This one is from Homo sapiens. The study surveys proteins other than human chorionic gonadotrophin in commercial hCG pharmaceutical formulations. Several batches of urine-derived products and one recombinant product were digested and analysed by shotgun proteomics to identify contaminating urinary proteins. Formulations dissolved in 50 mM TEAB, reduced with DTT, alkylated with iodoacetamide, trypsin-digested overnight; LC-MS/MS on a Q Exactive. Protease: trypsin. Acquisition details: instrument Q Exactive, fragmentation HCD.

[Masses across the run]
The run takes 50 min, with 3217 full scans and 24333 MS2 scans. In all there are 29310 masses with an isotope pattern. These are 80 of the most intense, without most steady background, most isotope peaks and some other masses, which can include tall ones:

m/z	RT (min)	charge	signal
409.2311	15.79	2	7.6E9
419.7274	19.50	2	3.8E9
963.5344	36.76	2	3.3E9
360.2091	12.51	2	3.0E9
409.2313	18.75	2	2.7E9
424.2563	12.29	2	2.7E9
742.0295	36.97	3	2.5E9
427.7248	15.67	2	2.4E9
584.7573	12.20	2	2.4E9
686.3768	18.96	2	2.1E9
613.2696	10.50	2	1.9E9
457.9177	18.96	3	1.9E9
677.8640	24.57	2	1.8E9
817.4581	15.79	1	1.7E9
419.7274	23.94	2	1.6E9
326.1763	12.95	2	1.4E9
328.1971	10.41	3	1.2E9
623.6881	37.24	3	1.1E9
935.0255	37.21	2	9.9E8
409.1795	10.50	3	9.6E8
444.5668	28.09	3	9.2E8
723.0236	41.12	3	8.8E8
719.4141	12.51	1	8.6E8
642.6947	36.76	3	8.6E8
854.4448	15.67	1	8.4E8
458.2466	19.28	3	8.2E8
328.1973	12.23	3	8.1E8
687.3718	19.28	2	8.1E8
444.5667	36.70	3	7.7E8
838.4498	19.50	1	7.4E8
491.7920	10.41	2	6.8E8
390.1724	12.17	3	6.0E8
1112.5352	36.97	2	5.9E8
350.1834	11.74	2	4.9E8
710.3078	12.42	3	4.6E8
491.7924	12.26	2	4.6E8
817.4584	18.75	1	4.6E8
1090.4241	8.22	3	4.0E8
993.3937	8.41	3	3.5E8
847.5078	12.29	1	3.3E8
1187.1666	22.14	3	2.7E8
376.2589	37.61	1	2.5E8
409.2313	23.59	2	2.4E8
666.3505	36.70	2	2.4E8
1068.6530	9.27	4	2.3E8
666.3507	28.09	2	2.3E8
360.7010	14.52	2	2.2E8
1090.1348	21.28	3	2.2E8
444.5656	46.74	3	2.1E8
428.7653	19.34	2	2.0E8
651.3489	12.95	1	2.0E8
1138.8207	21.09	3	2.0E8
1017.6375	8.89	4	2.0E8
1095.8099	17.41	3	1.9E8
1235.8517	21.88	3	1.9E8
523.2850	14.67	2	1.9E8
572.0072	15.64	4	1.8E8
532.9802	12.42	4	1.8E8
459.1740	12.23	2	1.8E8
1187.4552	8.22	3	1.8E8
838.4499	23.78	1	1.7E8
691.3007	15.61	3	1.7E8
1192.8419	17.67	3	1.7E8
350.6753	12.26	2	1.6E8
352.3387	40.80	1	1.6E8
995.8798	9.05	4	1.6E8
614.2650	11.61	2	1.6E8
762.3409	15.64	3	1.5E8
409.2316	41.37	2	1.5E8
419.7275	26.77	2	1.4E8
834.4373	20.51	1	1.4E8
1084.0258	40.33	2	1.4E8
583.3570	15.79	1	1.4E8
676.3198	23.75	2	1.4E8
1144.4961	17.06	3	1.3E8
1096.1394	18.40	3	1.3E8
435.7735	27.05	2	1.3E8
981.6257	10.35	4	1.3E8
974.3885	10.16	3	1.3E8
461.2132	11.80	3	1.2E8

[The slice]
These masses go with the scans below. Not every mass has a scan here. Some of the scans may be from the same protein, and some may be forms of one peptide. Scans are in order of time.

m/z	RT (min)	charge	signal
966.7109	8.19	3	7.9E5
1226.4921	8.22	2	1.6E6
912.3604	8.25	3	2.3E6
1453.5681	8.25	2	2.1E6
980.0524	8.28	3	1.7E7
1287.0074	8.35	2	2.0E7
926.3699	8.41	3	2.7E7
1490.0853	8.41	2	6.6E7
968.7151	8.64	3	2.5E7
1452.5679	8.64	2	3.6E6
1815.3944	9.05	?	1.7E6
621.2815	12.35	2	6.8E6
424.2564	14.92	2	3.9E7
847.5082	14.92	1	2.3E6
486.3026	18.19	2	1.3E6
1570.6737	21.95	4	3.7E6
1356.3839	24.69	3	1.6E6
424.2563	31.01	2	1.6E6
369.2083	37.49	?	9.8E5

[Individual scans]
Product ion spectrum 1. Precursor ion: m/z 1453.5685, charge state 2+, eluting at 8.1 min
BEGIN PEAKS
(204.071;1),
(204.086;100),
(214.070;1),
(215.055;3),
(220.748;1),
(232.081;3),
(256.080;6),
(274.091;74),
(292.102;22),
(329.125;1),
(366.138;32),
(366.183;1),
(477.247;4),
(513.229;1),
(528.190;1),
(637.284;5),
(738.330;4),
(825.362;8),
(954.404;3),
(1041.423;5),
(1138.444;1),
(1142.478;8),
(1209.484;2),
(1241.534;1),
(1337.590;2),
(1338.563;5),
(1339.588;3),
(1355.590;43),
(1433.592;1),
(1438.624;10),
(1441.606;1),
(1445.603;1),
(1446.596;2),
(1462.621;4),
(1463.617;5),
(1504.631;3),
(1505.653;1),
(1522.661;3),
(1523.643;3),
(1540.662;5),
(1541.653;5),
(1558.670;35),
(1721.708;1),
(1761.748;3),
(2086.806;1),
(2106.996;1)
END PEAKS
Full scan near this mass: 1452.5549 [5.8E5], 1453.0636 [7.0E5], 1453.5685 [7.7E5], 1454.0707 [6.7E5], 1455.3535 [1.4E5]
Possible sequences: {"N[+1548.5448]VTSESTC[+57.0215]C[+57.0215]VAK selected as M+2": "90%"}
What each peak is:
204.09 → ox HexNAc
274.09 → ox NeuAc-H2O
292.10 → ox NeuAc
366.14 → ox HexHexNAc
477.25 → y4
513.23 → b5-H2O
528.19 → ox Hex2HexNAc
637.28 → y5
738.33 → y6
825.36 → y7
954.40 → y8
1041.42 → y9
1138.44 → b10
1142.48 → y10
1209.48 → b11
1241.53 → y11
1355.59 → Y0
1558.67 → Y1
1761.75 → Y2

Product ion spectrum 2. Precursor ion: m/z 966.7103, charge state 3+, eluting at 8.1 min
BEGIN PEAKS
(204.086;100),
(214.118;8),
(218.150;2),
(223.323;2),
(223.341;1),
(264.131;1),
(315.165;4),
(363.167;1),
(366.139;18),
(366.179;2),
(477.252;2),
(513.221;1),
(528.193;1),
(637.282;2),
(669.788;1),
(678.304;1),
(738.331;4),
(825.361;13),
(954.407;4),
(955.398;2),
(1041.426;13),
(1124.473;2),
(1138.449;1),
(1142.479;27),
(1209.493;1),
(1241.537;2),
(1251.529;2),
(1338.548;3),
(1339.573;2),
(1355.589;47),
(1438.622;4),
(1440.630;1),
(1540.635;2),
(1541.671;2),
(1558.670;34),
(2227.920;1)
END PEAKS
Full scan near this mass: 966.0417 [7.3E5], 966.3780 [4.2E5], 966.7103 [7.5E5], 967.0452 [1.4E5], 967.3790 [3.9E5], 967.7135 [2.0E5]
Possible sequences: {"N[+1540.5285]VTSESTC[+57.0215]C[+57.0215]VAK selected as M+2": "90%"}
What each peak is:
204.09 → ox HexNAc
214.12 → b2
218.15 → y2
315.17 → b3
366.14 → ox HexHexNAc
477.25 → y4
513.22 → b5-H2O
528.19 → ox Hex2HexNAc
637.28 → y5
678.30 → Y0^2
738.33 → y6
825.36 → y7
954.41 → y8
1041.43 → y9
1124.47 → y10-H2O
1138.45 → b10
1142.48 → y10
1209.49 → b11
1241.54 → y11
1355.59 → Y0
1558.67 → Y1

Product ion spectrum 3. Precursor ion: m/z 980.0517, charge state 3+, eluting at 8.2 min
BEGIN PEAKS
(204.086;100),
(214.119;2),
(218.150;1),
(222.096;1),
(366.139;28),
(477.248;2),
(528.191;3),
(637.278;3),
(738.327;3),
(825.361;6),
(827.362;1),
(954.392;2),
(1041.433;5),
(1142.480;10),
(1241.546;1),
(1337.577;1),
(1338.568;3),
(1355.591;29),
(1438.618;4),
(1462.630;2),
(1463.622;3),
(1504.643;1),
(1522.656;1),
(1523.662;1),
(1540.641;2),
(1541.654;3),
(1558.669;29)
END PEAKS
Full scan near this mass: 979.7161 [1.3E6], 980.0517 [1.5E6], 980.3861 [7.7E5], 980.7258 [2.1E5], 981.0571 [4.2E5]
Possible sequences: {"N[+1581.5551]VTSESTC[+57.0215]C[+57.0215]VAK selected as M+1": "90%"}
What each peak is:
204.09 → ox HexNAc
214.12 → b2
218.15 → y2
366.14 → ox HexHexNAc
477.25 → y4
528.19 → ox Hex2HexNAc
637.28 → y5
738.33 → y6
825.36 → y7
954.39 → y8
1041.43 → y9
1142.48 → y10
1241.55 → y11
1355.59 → Y0
1558.67 → Y1

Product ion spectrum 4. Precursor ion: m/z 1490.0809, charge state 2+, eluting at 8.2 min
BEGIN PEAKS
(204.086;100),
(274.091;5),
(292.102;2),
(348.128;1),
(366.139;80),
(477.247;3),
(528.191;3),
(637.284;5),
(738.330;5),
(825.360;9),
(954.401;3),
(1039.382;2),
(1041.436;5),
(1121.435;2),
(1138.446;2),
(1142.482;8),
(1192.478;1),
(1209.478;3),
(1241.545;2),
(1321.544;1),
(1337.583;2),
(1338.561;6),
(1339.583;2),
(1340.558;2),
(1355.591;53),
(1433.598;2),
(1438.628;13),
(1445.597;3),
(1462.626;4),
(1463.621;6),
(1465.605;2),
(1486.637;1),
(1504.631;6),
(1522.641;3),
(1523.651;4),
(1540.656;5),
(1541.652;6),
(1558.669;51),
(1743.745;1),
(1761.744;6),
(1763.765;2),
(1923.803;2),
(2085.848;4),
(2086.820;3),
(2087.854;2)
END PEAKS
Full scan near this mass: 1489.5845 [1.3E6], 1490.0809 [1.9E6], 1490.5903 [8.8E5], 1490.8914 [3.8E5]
Possible sequences: {"NVTSESTC[+57.0215]C[+57.0215]VAK plus an N-glycan near 1623 Da; its composition is open, taking the precursor as the M+1 isotope peak": "90%"}
What each peak is:
204.09 → ox HexNAc
366.14 → ox HexHexNAc
477.25 → y4
528.19 → ox Hex2HexNAc
637.28 → y5
738.33 → y6
825.36 → y7
954.40 → y8
1039.38 → b9
1041.44 → y9
1121.44 → b10-NH3
1138.45 → b10
1142.48 → y10
1192.48 → b11-NH3
1209.48 → b11
1241.55 → y11
1355.59 → Y0
1558.67 → Y1
1761.74 → Y2
1923.80 → Y3
2085.85 → Y4

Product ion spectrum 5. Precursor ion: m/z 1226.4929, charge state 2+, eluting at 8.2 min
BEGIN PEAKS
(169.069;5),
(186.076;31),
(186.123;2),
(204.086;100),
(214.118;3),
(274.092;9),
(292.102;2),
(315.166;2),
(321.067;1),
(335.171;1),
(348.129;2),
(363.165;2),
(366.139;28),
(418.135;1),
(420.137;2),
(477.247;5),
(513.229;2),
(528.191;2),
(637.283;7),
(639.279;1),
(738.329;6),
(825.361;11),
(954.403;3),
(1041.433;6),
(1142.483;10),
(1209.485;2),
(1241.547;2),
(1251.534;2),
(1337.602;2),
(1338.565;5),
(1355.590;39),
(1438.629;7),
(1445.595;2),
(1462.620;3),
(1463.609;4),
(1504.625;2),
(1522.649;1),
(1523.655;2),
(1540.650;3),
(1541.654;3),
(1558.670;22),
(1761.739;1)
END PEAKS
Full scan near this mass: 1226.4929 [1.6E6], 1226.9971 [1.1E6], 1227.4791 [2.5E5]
Possible sequences: {"NVTSESTC[+57.0215]C[+57.0215]VAK with an N-glycan of about 1095 Da, composition not settled, taking the precursor as the M+1 isotope peak": "90%"}
What each peak is:
186.08 → ox HexNAc-H2O
186.12 → a2
204.09 → ox HexNAc
214.12 → b2
315.17 → b3
321.07 → int C[+57.0215]C[+57.0215]
366.14 → ox HexHexNAc
420.14 → int C[+57.0215]C[+57.0215]V
477.25 → y4
513.23 → b5-H2O
528.19 → ox Hex2HexNAc
637.28 → y5
738.33 → y6
825.36 → y7
954.40 → y8
1041.43 → y9
1142.48 → y10
1209.49 → b11
1241.55 → y11
1355.59 → Y0
1558.67 → Y1
1761.74 → Y2

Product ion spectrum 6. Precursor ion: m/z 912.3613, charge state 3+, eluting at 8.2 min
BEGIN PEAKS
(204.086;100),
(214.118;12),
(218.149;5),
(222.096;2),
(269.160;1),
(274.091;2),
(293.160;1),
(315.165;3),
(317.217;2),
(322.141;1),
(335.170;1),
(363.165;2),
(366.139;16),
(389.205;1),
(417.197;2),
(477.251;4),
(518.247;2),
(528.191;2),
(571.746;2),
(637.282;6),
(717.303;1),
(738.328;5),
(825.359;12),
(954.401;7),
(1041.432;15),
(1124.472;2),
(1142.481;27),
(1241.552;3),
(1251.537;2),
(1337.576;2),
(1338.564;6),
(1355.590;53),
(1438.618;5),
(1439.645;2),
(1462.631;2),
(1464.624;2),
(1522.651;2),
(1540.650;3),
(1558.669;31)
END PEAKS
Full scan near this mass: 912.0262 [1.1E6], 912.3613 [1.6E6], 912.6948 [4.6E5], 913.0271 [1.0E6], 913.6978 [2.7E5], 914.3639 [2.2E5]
Possible sequences: {"N[+1378.4757]VTSESTC[+57.0215]C[+57.0215]VAK selected as M+1": "90%"}
What each peak is:
204.09 → ox HexNAc
214.12 → b2
218.15 → y2
315.17 → b3
317.22 → y3
366.14 → ox HexHexNAc
417.20 → int VTSE
477.25 → y4
528.19 → ox Hex2HexNAc
571.75 → y10^2
637.28 → y5
738.33 → y6
825.36 → y7
954.40 → y8
1041.43 → y9
1124.47 → y10-H2O
1142.48 → y10
1241.55 → y11
1355.59 → Y0
1558.67 → Y1

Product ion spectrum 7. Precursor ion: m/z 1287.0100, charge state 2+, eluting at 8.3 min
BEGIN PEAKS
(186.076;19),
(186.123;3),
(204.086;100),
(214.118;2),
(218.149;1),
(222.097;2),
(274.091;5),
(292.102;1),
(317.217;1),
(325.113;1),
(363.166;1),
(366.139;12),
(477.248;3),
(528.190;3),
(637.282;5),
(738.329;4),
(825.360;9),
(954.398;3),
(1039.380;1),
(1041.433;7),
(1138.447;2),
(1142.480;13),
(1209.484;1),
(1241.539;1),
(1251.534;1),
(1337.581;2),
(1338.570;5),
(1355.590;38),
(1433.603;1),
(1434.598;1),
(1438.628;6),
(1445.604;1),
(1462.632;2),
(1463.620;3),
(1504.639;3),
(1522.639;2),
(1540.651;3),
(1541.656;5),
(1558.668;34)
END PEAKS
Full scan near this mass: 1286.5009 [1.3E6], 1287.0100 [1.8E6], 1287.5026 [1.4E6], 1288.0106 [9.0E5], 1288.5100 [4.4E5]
Possible sequences: {"NVTSESTC[+57.0215]C[+57.0215]VAK, glycosylated (about 1216 Da of glycan, composition uncertain), taking the precursor as the M+1 isotope peak": "90%"}
What each peak is:
186.08 → ox HexNAc-H2O
186.12 → a2
204.09 → ox HexNAc
214.12 → b2
218.15 → y2
317.22 → y3
366.14 → ox HexHexNAc
477.25 → y4
528.19 → ox Hex2HexNAc
637.28 → y5
738.33 → y6
825.36 → y7
954.40 → y8
1039.38 → b9
1041.43 → y9
1138.45 → b10
1142.48 → y10
1209.48 → b11
1241.54 → y11
1355.59 → Y0
1558.67 → Y1

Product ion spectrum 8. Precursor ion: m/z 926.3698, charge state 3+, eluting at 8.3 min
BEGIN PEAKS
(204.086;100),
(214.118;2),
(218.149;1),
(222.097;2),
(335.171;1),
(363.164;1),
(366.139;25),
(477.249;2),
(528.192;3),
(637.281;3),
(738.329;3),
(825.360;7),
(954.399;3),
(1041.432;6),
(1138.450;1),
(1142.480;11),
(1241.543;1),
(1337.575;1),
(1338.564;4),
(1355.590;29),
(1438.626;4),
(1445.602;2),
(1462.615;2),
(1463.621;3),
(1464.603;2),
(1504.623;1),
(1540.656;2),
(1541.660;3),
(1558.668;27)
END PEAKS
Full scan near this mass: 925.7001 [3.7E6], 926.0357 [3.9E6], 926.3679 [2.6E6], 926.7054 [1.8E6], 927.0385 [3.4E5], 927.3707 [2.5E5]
Possible sequences: {"N[+1419.5022]VTSESTC[+57.0215]C[+57.0215]VAK selected as M+2": "90%"}
What each peak is:
204.09 → ox HexNAc
214.12 → b2
218.15 → y2
366.14 → ox HexHexNAc
477.25 → y4
528.19 → ox Hex2HexNAc
637.28 → y5
738.33 → y6
825.36 → y7
954.40 → y8
1041.43 → y9
1138.45 → b10
1142.48 → y10
1241.54 → y11
1355.59 → Y0
1558.67 → Y1

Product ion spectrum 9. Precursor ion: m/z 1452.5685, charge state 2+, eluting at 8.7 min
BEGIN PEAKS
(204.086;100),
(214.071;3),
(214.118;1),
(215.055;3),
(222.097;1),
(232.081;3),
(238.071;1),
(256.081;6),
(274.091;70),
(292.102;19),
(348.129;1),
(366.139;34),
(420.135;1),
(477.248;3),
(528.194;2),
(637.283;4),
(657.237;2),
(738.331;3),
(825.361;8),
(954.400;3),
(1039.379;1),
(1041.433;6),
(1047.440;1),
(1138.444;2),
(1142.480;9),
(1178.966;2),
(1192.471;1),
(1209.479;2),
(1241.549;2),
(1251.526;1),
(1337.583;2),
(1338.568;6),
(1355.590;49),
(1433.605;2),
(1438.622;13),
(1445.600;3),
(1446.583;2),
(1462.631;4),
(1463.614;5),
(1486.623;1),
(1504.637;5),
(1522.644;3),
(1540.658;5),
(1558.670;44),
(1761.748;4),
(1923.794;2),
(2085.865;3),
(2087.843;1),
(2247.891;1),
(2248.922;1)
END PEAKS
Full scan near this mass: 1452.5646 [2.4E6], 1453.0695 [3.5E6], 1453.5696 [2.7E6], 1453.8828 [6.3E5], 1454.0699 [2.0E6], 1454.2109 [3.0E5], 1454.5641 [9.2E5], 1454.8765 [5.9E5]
Possible sequences: {"N[+1548.5448]VTSESTC[+57.0215]C[+57.0215]VAK": "90%"}
What each peak is:
204.09 → ox HexNAc
214.12 → b2
274.09 → ox NeuAc-H2O
292.10 → ox NeuAc
366.14 → ox HexHexNAc
420.14 → int C[+57.0215]C[+57.0215]V
477.25 → y4
528.19 → ox Hex2HexNAc
637.28 → y5
657.24 → ox HexHexNAcNeuAc
738.33 → y6
825.36 → y7
954.40 → y8
1039.38 → b9
1041.43 → y9
1138.44 → b10
1142.48 → y10
1192.47 → b11-NH3
1209.48 → b11
1241.55 → y11
1355.59 → Y0
1558.67 → Y1
1761.75 → Y2
1923.79 → Y3
2085.87 → Y4
2247.89 → Y5

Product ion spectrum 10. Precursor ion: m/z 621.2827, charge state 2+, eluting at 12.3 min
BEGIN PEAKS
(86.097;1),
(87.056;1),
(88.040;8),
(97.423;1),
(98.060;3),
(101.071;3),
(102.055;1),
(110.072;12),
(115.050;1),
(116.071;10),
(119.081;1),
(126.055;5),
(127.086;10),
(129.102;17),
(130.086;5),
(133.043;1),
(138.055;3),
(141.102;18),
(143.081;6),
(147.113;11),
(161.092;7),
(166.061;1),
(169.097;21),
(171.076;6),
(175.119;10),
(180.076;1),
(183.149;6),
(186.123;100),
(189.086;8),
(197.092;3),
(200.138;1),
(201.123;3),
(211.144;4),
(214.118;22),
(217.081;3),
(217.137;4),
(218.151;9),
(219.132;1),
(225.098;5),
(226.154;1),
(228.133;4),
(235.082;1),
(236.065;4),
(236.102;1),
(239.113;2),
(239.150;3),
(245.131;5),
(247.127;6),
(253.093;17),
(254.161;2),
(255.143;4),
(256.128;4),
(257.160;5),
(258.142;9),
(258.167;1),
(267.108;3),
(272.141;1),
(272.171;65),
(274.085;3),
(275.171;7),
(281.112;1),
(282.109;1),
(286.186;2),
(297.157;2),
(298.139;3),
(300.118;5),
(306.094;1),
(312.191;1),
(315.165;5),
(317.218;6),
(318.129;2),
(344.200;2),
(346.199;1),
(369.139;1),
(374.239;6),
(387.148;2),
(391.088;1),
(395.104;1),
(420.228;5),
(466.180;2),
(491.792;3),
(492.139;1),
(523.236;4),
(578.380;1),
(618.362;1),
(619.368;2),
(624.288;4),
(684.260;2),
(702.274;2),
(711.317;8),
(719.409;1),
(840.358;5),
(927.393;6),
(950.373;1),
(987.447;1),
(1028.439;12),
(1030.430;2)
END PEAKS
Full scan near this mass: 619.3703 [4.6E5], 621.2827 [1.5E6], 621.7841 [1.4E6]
Possible sequences: {"NVTSESTCCVAK": "99%"}
What each peak is:
87.06 → a1
102.06 → imm. E
129.10 → y1-H2O
130.09 → y1-NH3
147.11 → y1
186.12 → a2
197.09 → b2-NH3
200.14 → y2-H2O
201.12 → y2-NH3
214.12 → b2
218.15 → y2
297.16 → b3-H2O
298.14 → b3-NH3
300.12 → int TSE-H2O
306.09 → int CCV
315.17 → b3
317.22 → y3
318.13 → int TSE
395.10 → int STCC
420.23 → y4
523.24 → y5
624.29 → y6
711.32 → y7
840.36 → y8
927.39 → y9
1028.44 → y10

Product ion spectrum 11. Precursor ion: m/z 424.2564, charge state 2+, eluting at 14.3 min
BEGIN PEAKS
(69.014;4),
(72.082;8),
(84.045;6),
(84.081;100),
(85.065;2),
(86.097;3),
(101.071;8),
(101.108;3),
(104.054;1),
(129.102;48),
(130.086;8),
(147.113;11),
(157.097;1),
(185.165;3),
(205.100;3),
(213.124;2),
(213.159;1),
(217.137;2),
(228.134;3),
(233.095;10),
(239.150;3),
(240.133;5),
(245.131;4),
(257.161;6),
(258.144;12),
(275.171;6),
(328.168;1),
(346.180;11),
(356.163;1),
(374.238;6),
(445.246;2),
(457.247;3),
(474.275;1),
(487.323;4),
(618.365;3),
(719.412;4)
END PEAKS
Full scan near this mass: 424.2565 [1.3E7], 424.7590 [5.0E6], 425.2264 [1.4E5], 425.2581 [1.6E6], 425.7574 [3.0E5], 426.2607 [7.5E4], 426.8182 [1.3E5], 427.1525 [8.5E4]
Possible sequences: {"KTMLVQK": "99%"}
What each peak is:
72.08 → imm. V
84.05 → imm. Q-NH3
84.08 → imm. K-NH3
86.10 → imm. L/I
101.07 → imm. Q
101.11 → a1
104.05 → imm. M
129.10 → y1-H2O
130.09 → y1-NH3
147.11 → y1
213.12 → b2-NH3
257.16 → y2-H2O
258.14 → y2-NH3
275.17 → y2
328.17 → int TML-H2O
346.18 → int TML
374.24 → y3
445.25 → int TMLV
457.25 → b4-NH3
474.28 → b4
487.32 → y4
618.37 → y5
719.41 → y6

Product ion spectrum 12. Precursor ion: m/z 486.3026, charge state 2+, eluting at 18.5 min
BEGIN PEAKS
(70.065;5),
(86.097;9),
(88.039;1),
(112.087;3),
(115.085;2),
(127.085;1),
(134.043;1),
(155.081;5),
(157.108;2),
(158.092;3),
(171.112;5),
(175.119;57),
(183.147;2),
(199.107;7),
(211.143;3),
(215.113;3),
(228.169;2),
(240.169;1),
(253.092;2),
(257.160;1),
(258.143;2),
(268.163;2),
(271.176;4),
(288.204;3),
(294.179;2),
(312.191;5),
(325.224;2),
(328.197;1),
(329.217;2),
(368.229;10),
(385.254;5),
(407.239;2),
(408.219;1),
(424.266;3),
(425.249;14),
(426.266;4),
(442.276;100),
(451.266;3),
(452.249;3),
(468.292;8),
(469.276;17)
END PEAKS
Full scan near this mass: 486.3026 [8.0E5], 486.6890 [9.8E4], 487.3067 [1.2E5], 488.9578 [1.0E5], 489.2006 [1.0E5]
Possible sequences: no confident match

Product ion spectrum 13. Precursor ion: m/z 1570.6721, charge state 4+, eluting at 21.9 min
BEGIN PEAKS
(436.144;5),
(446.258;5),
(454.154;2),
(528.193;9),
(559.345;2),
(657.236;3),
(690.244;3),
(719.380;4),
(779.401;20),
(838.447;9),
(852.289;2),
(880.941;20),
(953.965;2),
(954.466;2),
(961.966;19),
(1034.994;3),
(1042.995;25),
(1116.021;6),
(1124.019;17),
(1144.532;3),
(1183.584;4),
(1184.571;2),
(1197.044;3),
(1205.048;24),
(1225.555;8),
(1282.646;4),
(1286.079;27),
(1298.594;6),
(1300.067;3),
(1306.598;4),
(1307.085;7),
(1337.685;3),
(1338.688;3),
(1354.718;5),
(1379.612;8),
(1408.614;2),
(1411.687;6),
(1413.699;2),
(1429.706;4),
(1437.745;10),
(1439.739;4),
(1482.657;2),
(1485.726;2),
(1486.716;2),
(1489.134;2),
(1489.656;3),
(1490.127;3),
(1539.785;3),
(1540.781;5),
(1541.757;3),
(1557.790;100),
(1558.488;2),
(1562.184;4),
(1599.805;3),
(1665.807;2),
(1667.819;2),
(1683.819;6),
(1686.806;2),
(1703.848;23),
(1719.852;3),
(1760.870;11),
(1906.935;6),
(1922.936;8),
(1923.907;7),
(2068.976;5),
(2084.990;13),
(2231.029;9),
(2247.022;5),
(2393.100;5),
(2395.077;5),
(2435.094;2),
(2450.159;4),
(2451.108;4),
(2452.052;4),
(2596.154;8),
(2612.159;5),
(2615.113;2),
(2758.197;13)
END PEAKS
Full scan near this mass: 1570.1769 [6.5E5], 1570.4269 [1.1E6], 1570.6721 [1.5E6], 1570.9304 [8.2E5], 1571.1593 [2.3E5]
Possible sequences: unassigned

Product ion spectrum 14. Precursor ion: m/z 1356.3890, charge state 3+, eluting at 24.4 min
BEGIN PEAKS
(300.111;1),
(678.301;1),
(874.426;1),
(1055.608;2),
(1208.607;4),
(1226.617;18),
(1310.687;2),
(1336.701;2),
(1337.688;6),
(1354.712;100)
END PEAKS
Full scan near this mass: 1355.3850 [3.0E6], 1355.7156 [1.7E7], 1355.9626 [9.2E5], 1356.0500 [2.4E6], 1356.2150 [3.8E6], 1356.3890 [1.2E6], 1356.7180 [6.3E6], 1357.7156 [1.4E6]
Possible sequences: {"MARFSYSVIWIMAISKVFELGLVAGLGHQEFARPSR": "60%"}
What each peak is:
1336.70 → b11-H2O
1337.69 → b11-NH3
1354.71 → b11

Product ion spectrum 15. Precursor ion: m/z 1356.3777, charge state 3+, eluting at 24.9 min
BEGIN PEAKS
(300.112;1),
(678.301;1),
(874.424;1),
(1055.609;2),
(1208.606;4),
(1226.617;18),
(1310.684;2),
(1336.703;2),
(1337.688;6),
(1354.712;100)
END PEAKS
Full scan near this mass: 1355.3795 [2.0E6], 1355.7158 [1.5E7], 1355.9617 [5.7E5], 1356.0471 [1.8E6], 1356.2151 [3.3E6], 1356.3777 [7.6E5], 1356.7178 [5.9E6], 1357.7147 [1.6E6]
Possible sequences: {"MARFSYSVIWIMAISKVFELGLVAGLGHQEFARPSR": "60%"}
What each peak is:
1336.70 → b11-H2O
1337.69 → b11-NH3
1354.71 → b11

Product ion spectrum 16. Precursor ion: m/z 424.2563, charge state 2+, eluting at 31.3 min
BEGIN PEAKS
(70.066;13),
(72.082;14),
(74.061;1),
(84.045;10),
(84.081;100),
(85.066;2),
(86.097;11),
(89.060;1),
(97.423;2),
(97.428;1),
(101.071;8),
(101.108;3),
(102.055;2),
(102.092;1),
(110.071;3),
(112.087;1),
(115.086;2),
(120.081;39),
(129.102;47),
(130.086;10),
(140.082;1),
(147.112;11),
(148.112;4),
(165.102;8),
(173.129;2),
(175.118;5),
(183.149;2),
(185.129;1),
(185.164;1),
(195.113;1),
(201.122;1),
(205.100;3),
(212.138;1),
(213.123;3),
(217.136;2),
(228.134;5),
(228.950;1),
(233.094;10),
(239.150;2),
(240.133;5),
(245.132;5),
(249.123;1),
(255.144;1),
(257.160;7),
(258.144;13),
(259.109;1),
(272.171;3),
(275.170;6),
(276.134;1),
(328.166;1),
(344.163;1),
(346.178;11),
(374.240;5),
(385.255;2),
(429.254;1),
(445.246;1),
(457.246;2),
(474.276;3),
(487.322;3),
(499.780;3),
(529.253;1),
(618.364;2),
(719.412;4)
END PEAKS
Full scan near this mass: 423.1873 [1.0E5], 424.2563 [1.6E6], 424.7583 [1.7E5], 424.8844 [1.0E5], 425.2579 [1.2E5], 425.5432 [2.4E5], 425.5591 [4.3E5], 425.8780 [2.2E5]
Same precursor as scan 11, but 17 min later. Shared peaks include that scan's b4, y1, y2, y3, y4, y5 and y6.
Possible sequences: {"KTMLVQK": "99%"}
What each peak is:
72.08 → imm. V
74.06 → imm. T
84.05 → imm. Q-NH3
84.08 → imm. K-NH3
86.10 → imm. L/I
101.07 → imm. Q
101.11 → a1
129.10 → y1-H2O
130.09 → y1-NH3
147.11 → y1
212.14 → b2-H2O
213.12 → b2-NH3
257.16 → y2-H2O
258.14 → y2-NH3
275.17 → y2
328.17 → int TML-H2O
344.16 → b3-NH3
346.18 → int TML
374.24 → y3
445.25 → int TMLV
457.25 → b4-NH3
474.28 → b4
487.32 → y4
618.36 → y5
719.41 → y6

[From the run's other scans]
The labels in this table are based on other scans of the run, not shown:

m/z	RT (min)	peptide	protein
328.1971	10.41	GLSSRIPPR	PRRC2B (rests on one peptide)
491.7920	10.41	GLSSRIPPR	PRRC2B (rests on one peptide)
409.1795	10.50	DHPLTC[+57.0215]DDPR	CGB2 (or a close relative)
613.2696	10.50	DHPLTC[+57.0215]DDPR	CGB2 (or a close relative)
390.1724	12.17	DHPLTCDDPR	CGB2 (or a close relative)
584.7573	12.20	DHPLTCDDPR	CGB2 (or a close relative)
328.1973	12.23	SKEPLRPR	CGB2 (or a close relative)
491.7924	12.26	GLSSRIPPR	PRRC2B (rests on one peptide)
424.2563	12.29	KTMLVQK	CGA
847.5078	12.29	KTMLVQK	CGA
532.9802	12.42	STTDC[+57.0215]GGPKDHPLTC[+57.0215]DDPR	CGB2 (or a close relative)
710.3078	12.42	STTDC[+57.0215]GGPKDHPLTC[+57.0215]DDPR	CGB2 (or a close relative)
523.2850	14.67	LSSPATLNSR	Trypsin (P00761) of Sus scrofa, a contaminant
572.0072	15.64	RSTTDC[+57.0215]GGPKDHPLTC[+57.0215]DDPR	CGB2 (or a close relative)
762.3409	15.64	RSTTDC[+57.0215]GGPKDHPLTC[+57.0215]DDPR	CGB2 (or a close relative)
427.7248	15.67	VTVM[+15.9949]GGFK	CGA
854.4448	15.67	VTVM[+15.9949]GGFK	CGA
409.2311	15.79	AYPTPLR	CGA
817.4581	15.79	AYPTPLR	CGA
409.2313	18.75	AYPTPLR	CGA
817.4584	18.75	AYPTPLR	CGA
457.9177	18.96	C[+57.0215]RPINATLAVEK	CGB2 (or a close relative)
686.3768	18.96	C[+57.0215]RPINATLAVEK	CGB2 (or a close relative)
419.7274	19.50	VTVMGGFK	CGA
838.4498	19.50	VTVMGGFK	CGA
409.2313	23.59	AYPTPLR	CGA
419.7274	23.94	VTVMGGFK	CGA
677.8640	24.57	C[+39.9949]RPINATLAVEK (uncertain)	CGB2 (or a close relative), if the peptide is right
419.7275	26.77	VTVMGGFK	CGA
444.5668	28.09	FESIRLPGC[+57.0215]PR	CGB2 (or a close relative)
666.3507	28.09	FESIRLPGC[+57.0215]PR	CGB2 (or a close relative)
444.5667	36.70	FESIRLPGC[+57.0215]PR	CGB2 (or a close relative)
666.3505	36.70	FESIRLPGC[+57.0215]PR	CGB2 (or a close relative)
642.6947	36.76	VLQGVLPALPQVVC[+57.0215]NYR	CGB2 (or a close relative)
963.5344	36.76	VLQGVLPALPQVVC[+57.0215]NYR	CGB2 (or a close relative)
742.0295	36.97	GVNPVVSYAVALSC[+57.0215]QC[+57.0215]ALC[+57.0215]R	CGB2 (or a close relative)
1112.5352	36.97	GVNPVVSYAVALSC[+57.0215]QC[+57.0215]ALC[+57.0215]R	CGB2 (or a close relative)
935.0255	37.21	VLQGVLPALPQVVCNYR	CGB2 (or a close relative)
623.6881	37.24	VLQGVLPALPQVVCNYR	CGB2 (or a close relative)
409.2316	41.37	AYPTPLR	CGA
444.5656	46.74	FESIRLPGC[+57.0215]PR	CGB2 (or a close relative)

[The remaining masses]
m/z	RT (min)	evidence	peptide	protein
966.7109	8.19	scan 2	N[+1540.5285]VTSESTC[+57.0215]C[+57.0215]VAK selected as M+2	CGA
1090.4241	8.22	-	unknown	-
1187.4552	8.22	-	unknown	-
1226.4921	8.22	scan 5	NVTSESTC[+57.0215]C[+57.0215]VAK, glycosylated (about 1095 Da of glycan, composition uncertain), taking the precursor as the M+1 isotope peak	CGA
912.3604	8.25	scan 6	N[+1378.4757]VTSESTC[+57.0215]C[+57.0215]VAK selected as M+1	CGA
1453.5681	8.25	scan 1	N[+1548.5448]VTSESTC[+57.0215]C[+57.0215]VAK selected as M+2	CGA
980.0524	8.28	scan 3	N[+1581.5551]VTSESTC[+57.0215]C[+57.0215]VAK selected as M+1	CGA
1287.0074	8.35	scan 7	NVTSESTC[+57.0215]C[+57.0215]VAK with an N-glycan of about 1216 Da, composition not settled, taking the precursor as the M+1 isotope peak	CGA
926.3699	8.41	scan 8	N[+1419.5022]VTSESTC[+57.0215]C[+57.0215]VAK selected as M+2	CGA
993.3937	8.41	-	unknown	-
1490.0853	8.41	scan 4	NVTSESTC[+57.0215]C[+57.0215]VAK carrying about 1623 Da of N-glycan of unsettled composition, taking the precursor as the M+1 isotope peak	CGA
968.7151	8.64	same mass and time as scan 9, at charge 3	N[+1548.5448]VTSESTC[+57.0215]C[+57.0215]VAK	CGA
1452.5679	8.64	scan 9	N[+1548.5448]VTSESTC[+57.0215]C[+57.0215]VAK	CGA
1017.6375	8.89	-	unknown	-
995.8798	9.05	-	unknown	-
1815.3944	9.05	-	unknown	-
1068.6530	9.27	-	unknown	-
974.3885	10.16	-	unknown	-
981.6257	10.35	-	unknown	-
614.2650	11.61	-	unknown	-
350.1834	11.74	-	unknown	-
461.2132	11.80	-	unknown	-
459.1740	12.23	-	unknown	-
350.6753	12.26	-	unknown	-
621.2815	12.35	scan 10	NVTSESTCCVAK	CGA
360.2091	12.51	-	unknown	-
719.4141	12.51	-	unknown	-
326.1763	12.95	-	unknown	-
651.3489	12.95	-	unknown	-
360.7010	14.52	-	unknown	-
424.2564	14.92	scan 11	KTMLVQK	CGA
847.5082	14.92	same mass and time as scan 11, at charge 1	KTMLVQK	CGA
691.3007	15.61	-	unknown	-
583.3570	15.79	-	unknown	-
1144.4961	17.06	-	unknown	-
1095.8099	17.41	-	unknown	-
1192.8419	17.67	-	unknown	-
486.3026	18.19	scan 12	unknown	-
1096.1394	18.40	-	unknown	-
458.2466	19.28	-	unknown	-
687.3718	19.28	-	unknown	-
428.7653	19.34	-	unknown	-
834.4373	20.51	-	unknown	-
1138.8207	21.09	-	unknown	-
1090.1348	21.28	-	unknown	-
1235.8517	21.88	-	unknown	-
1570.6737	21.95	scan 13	unknown	-
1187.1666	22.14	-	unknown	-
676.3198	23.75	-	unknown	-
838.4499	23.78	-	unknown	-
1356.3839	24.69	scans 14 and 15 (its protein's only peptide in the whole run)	MARFSYSVIWIMAISKVFELGLVAGLGHQEFARPSR (uncertain)	CRIPTO, if the peptide is right (rests on one peptide)
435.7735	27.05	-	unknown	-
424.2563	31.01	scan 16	KTMLVQK	CGA
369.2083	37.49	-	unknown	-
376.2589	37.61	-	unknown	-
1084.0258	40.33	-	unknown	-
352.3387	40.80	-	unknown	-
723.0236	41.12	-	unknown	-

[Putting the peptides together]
- Scans 1, 2, 3, 4, 5, 6, 7, 8, 9, 10, 11 and 16: 2 peptides of Glycoprotein hormones alpha chain (CGA, P01215). These scans cover residues 69-87 of its 116 residues.